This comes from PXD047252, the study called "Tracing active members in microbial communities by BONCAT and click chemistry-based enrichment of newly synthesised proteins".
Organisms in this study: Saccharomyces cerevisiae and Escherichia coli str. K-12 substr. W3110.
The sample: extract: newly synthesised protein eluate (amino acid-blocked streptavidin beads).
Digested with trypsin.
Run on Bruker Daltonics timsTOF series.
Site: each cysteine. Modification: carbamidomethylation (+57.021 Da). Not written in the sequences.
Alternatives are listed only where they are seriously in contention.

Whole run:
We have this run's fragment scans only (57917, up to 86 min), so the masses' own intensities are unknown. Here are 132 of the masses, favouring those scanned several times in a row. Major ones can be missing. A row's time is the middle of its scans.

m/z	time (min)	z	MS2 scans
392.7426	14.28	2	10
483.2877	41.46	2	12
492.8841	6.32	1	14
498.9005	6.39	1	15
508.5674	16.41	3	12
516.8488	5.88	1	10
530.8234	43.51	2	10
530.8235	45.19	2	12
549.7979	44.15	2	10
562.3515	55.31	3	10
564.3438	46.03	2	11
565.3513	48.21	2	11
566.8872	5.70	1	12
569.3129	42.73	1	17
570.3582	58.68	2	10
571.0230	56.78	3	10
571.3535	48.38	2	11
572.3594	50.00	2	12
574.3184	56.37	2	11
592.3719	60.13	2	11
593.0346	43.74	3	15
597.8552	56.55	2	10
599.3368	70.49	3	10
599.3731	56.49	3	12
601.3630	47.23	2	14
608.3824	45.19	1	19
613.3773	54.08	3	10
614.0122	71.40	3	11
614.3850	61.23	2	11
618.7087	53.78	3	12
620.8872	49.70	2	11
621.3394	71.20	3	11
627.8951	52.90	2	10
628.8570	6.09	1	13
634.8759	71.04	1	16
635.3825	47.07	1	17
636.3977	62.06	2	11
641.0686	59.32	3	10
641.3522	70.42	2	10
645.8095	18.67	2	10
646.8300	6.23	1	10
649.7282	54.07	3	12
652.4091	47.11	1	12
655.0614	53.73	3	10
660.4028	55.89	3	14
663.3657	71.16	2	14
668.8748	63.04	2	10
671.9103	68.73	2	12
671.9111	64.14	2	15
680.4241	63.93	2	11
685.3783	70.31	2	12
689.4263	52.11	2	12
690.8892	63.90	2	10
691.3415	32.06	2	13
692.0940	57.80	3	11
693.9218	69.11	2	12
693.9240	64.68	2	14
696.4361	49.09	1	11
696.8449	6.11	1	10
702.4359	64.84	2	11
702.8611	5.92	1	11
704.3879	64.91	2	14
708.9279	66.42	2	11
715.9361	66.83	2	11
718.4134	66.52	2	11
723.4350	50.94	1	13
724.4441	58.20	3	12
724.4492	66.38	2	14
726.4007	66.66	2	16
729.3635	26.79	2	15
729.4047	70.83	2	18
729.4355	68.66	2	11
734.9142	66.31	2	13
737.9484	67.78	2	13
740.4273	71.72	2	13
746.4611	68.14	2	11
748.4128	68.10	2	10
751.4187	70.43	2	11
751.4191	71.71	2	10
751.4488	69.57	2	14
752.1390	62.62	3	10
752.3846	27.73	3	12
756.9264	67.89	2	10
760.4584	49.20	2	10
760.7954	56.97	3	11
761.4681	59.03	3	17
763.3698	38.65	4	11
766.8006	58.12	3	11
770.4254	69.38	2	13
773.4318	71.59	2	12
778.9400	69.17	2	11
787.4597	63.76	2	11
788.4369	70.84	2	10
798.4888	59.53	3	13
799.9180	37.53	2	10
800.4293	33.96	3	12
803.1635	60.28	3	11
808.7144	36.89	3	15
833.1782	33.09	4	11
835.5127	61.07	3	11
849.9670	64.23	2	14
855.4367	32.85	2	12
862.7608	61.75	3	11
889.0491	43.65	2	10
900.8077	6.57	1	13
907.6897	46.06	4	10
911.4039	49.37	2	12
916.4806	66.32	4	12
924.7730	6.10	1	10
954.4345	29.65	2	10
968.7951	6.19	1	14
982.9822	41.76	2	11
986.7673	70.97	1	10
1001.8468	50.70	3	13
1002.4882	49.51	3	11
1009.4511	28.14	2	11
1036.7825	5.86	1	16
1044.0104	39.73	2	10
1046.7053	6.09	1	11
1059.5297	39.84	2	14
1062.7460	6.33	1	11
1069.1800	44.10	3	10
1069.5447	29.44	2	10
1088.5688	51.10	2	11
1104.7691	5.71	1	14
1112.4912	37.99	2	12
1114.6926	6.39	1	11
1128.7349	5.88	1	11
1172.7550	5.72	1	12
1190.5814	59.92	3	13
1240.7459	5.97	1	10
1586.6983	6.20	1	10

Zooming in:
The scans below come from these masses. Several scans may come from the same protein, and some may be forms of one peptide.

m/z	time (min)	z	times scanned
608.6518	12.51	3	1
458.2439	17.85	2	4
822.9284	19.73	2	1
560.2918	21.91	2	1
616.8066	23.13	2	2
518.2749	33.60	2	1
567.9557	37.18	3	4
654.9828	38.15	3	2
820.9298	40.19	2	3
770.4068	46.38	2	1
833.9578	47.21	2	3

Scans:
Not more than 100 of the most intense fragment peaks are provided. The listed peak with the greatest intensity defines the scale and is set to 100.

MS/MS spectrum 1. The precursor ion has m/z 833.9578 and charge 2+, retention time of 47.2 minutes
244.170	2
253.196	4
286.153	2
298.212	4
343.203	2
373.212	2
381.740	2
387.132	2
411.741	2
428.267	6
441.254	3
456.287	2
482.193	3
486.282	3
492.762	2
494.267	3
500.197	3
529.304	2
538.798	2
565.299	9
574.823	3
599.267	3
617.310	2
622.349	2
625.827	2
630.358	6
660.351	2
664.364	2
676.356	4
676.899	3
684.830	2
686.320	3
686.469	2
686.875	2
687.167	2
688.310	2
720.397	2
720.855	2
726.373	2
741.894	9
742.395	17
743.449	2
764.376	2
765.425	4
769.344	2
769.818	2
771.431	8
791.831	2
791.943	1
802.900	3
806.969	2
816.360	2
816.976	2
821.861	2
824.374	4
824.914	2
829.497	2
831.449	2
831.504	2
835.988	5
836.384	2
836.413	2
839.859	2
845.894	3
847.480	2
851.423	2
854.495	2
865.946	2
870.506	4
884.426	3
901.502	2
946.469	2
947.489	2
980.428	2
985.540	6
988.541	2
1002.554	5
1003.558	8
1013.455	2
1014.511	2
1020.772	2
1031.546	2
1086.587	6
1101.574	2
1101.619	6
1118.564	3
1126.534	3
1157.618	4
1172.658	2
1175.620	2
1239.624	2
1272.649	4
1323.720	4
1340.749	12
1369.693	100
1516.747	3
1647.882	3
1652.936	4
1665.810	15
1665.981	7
Labelled peaks:
244.17 y2 +PK
373.21 y3 +E
771.43 y6 +WVI
870.51 y7 +V
985.54 y8 +D
1086.59 y9 +T
1157.62 y10 +A
1272.65 y11 +D
1369.69 y12 +P
741.89 y13^2+ +L
298.21 b3 +ALL
676.36 y12-H2O^2+
664.36 b7-H2O
500.20 int PDATD
599.27 int PDATDV
ID: ALLPDATDVWVIEPK
Confidence in the match: 99%
Source protein: 1,4-alpha-glucan branching enzyme GlgB (glgB, Q8X6X6)

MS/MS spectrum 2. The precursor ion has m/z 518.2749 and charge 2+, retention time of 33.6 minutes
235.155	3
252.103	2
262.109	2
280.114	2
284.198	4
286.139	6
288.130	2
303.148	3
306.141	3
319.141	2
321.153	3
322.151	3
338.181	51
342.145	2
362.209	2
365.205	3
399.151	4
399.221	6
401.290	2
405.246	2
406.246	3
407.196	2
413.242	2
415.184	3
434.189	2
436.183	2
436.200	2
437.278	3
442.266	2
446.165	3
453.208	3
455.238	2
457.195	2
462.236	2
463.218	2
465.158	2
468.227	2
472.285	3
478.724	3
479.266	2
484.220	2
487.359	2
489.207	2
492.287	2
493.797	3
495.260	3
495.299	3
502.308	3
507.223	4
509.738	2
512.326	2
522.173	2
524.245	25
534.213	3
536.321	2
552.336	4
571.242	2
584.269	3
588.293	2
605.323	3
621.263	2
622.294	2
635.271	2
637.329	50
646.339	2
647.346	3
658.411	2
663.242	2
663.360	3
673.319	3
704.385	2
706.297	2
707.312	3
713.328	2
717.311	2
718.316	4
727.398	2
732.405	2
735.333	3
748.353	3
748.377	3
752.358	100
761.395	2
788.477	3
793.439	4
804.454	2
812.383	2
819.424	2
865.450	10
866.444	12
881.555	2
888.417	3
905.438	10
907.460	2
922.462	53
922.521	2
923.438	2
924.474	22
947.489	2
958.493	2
Labelled peaks:
338.18 y2 +YR
453.21 y3 +D
524.25 y4 +A
637.33 y5 +I
752.36 y6 +D
865.45 y7 +I
922.46 y8 +G
284.20 b3 +LGI
399.22 b4 +D
321.15 y2-NH3
436.18 y3-NH3
507.22 y4-NH3
735.33 y6-NH3
905.44 y8-NH3
286.14 int GID
413.24 int IDIA
415.18 int DIAD
463.22 int IADY
ID: LGIDIADYR
Confidence in the match: 99%
Source protein: RNA polymerase sigma factor FliA (fliA, P0AEM8)

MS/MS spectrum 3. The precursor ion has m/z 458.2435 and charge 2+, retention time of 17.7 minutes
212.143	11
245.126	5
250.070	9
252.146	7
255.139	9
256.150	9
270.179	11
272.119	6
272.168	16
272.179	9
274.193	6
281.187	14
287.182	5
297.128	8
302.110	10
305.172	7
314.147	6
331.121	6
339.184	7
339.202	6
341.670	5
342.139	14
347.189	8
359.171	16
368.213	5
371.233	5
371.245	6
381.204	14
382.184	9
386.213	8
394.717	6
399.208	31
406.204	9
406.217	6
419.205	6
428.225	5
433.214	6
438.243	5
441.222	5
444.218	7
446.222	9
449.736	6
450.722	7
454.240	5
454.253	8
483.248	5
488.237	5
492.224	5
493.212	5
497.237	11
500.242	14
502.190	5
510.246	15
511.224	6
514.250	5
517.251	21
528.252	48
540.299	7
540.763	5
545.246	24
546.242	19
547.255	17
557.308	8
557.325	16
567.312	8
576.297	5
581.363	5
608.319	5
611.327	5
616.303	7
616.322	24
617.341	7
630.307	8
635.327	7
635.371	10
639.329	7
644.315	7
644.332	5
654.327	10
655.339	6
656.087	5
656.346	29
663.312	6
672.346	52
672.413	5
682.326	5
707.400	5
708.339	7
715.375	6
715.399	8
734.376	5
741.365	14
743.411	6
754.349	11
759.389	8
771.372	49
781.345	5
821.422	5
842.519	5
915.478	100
Labelled peaks:
272.17 y2 +PR
371.25 y3 +V
557.33 y4 +W
672.35 y5 +D
359.17 b3 +SRD
545.25 b4 +W
644.32 b5 +V
741.37 b6 +P
540.30 y4-NH3
654.33 y5-H2O
406.22 y6-NH3^2+
342.14 b3-NH3
314.15 b5-NH3^2+
517.25 a4
616.32 a5
449.74 precursor-NH3^2+
915.48 precursor
ID: SRDWVPR
Confidence in the match: 99%
Source protein: RNA polymerase sigma factor FliA (fliA, P0AEM8)

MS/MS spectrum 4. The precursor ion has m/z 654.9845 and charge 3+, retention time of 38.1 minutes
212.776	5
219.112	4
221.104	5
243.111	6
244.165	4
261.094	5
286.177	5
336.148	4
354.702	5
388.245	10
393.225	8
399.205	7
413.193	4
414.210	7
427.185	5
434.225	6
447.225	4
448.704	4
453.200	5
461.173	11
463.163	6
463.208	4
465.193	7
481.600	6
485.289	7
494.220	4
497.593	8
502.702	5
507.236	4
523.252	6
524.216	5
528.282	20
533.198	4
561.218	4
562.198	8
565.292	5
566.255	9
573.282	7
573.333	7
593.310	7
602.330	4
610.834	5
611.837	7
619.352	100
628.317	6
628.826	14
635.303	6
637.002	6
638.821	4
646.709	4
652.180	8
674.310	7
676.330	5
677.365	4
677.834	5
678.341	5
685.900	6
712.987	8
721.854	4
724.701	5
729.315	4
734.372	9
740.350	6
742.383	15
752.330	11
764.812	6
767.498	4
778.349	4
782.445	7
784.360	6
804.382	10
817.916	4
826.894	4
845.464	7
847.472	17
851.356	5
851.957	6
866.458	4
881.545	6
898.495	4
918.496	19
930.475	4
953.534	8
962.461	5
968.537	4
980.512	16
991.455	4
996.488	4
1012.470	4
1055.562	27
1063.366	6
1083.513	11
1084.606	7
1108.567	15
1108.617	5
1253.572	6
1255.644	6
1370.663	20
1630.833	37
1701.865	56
Labelled peaks:
619.35 y5
734.37 y6 +D
847.47 y7 +L
918.50 y8 +A
1055.56 y9 +H
528.28 y9^2+
1255.64 y11 +AE
628.32 y11^2+
1370.66 y12 +D
742.38 y13^2+ +I
1630.83 y14 +F
1701.87 y15 +A
602.33 y5-NH3
447.23 int AFID
ID: TCAFIDAEHALDPIYAR
Confidence in the match: 99%
Source protein: Protein RecA (recA, P0A7G8)

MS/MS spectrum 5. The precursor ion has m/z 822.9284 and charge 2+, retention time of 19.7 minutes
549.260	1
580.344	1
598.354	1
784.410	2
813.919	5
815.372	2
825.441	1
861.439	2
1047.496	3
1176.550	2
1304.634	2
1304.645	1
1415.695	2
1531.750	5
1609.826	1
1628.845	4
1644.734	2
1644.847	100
Labelled peaks:
549.26 y5
861.44 y8 +NVV
1047.50 y10 +GE
1176.55 y11 +E
1304.65 y12 +K
1531.75 y15 +GAV
598.35 b6
784.41 b8 +GE
580.34 b6-H2O
813.92 precursor-H2O^2+
1644.85 precursor
ID: IGAVKEGENVVGSETR
Confidence in the match: 90%
Source protein: Protein RecA (recA, P0A7G8)

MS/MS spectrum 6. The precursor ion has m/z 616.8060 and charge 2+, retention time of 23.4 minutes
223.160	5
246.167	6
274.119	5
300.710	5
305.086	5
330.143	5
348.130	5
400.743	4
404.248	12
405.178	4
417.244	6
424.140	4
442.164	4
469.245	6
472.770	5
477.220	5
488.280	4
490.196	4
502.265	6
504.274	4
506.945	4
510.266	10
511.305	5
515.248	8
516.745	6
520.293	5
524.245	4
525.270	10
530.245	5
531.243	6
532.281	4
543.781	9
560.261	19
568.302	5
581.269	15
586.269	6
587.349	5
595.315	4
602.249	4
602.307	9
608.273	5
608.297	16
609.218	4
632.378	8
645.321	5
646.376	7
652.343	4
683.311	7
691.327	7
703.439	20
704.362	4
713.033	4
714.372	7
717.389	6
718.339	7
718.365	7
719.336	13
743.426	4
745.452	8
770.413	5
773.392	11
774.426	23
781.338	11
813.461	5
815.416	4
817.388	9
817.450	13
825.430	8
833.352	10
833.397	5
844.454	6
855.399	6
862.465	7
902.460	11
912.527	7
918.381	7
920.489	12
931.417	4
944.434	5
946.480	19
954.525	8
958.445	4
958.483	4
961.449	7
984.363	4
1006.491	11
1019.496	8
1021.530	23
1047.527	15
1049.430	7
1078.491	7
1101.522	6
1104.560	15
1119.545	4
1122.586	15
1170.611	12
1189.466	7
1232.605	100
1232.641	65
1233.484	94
Labelled peaks:
417.24 y3 +ERL
488.28 y4 +A
587.35 y5 +V
946.48 y8 +ETE
1047.53 y9 +T
1101.52 b10
608.30 precursor-NH3^2+
1232.61 precursor
ID: NATETEVAERL
Confidence in the match: 90%
Source protein: RNA polymerase sigma factor FliA (fliA, P0AEM8)

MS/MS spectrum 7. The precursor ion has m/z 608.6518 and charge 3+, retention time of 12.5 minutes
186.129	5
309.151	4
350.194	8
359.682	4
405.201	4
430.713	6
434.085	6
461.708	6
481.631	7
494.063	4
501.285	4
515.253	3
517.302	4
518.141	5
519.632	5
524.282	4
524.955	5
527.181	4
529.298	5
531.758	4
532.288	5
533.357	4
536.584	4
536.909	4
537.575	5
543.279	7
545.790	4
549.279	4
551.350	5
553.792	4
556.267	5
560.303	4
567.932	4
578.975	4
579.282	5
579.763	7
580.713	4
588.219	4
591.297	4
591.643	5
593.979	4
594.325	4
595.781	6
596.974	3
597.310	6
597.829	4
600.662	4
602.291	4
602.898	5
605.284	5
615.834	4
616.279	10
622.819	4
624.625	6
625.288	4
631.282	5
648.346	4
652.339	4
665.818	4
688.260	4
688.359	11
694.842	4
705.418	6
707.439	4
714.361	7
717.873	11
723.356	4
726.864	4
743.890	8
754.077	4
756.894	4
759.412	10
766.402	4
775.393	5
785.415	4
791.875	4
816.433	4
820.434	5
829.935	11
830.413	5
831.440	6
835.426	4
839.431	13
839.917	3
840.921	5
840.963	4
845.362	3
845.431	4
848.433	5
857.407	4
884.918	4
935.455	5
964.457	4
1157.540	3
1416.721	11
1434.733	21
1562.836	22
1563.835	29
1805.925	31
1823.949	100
Labelled peaks: no ion series assigned
ID: unassigned

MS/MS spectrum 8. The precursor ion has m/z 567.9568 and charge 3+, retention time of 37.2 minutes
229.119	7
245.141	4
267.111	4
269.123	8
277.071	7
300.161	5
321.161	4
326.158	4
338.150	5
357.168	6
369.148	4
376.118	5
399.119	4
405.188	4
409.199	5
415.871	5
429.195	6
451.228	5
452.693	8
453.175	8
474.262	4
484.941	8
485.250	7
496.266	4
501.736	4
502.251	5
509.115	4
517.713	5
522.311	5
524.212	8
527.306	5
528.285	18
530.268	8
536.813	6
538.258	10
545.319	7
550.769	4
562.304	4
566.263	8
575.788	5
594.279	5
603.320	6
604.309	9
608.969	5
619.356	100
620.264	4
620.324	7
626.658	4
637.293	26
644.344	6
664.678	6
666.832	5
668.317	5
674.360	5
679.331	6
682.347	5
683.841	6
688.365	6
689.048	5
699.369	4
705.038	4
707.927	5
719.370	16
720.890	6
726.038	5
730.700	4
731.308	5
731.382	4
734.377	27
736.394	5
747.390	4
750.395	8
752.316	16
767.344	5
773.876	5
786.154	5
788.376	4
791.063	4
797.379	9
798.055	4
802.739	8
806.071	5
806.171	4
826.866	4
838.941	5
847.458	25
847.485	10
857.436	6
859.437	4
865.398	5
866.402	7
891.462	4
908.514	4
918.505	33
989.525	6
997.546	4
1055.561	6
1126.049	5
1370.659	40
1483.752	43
Relative to scan 4, this peptide measures about 261.08 Da lighter. Recurring here: scan 4's y5, y6, y7, y8, y9, y9^2+ and y12.
Labelled peaks:
619.36 y5
734.38 y6 +D
847.46 y7 +L
918.51 y8 +A
1055.56 y9 +H
528.29 y9^2+
1370.66 y12 +DAE
1483.75 y13 +I
429.20 int IDAE
451.23 int EHAL
453.18 int DAEH
ID: AFIDAEHALDPIYAR
Confidence in the match: 99%
Source protein: Protein RecA (recA, P0A7G8)

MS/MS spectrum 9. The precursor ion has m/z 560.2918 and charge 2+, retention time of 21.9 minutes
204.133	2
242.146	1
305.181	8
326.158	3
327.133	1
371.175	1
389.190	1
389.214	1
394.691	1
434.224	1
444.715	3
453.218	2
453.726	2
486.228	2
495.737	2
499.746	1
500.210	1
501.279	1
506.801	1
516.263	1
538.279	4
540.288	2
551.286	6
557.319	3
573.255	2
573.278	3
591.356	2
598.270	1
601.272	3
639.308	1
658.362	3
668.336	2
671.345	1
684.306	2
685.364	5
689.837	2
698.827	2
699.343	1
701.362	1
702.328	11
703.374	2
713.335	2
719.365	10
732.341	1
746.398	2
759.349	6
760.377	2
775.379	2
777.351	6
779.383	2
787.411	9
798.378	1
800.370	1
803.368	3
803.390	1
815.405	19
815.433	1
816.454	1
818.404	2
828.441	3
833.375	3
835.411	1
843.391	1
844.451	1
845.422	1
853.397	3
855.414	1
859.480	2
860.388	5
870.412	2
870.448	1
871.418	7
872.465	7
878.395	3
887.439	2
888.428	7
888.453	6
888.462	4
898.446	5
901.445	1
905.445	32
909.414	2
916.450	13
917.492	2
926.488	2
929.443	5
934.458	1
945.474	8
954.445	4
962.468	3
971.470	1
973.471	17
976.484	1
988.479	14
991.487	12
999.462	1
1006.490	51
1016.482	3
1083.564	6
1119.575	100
Labelled peaks:
204.13 y2 +GK
305.18 y3 +T
1006.49 y9
701.36 b6
815.41 b7 +N
916.45 b8 +T
973.47 b9 +G
557.32 y5-H2O
658.36 y6-H2O
787.41 y7-H2O
394.69 y7-NH3^2+
988.48 y9-H2O
798.38 b7-NH3
898.45 b8-H2O
888.45 a8
945.47 a9
551.29 precursor-H2O^2+
1119.58 precursor
ID: LNSETRNTGK
Confidence in the match: 90%
Source protein: Autophagy-related protein 20 (ATG20, Q07528, Saccharomyces cerevisiae)

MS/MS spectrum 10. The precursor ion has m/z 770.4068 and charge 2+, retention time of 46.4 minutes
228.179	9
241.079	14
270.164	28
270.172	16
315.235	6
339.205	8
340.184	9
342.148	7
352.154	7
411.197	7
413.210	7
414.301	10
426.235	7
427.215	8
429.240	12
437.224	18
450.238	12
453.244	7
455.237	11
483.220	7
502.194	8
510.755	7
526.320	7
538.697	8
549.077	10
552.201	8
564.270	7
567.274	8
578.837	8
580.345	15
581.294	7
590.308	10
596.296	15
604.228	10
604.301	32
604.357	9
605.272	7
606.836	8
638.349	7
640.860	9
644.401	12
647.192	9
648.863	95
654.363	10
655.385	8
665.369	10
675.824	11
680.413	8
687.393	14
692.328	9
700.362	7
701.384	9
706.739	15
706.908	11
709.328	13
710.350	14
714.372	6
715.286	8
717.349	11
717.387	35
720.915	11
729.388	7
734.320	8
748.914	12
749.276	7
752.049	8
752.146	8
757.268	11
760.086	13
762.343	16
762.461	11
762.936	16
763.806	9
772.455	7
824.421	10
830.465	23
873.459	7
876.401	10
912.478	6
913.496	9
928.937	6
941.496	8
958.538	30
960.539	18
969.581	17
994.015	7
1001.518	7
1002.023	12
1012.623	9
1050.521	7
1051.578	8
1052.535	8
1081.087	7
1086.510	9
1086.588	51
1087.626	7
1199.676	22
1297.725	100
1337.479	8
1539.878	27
Labelled peaks:
604.30 y5
717.39 y6 +L
830.47 y7 +L
958.54 y8 +Q
1086.59 y9 +Q
1199.68 y10 +L
648.86 y11^2+ +P
710.35 b6
700.36 y6-NH3
941.50 y8-NH3
564.27 b5-H2O
692.33 b6-H2O
339.21 int PLQ
453.24 int NPLQ
580.35 int PLQQL
ID: ENPLQQLLDSNLR
Confidence in the match: 99%
Source protein: RNA polymerase sigma factor FliA (fliA, P0AEM8)

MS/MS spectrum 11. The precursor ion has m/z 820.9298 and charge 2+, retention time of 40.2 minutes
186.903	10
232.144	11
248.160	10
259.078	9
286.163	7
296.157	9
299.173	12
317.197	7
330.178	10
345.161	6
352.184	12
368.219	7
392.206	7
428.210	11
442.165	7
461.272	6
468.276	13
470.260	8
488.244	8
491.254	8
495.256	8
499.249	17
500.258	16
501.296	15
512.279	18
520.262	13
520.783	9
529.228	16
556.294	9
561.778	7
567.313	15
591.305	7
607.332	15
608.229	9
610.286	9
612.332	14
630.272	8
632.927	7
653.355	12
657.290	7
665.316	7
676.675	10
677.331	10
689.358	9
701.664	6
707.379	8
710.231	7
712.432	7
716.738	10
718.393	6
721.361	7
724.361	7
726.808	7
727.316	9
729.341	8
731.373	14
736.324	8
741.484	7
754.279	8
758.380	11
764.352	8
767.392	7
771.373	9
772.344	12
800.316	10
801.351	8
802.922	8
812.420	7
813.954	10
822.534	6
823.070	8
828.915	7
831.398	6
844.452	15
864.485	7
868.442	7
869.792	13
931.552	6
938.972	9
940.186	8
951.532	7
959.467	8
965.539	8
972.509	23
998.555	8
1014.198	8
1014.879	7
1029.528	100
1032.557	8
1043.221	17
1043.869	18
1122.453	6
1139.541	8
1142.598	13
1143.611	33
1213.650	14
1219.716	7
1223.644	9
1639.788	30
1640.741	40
Labelled peaks:
232.14 y2 +GR
731.37 y6
844.45 y7 +L
972.51 y8 +Q
1029.53 y9 +G
1142.60 y10 +I
1213.65 y11 +A
607.33 y11^2+
428.21 b4
499.25 b5 +A
612.33 b6 +I
812.42 precursor-NH3^2+
299.17 int VAQ
ID: EVAQAIGQLEQELGR
Confidence in the match: 99%
Source protein: RNA polymerase sigma factor FliA (fliA, P0AEM8)

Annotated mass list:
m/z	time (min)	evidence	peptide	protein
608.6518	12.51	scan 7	unknown	-
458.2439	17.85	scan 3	SRDWVPR	fliA
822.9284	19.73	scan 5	IGAVKEGENVVGSETR	recA
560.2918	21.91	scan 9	LNSETRNTGK	ATG20
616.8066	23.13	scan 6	NATETEVAERL	fliA
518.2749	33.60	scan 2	LGIDIADYR	fliA
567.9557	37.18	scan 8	AFIDAEHALDPIYAR	recA
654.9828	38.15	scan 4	TCAFIDAEHALDPIYAR	recA
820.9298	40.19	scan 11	EVAQAIGQLEQELGR	fliA
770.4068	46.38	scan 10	ENPLQQLLDSNLR	fliA
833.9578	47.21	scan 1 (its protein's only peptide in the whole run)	ALLPDATDVWVIEPK	glgB (rests on one peptide)

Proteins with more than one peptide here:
- Scans 2, 3, 6, 10 and 11: 5 peptides of RNA polymerase sigma factor FliA (fliA, P0AEM8). These scans cover residues 85-91, 99-132 and 167-179 of its 239 residues.
- Scans 4, 5 and 8: 3 peptides of Protein RecA (recA, P0A7G8). These scans cover residues 90-106 and 229-244 of its 353 residues.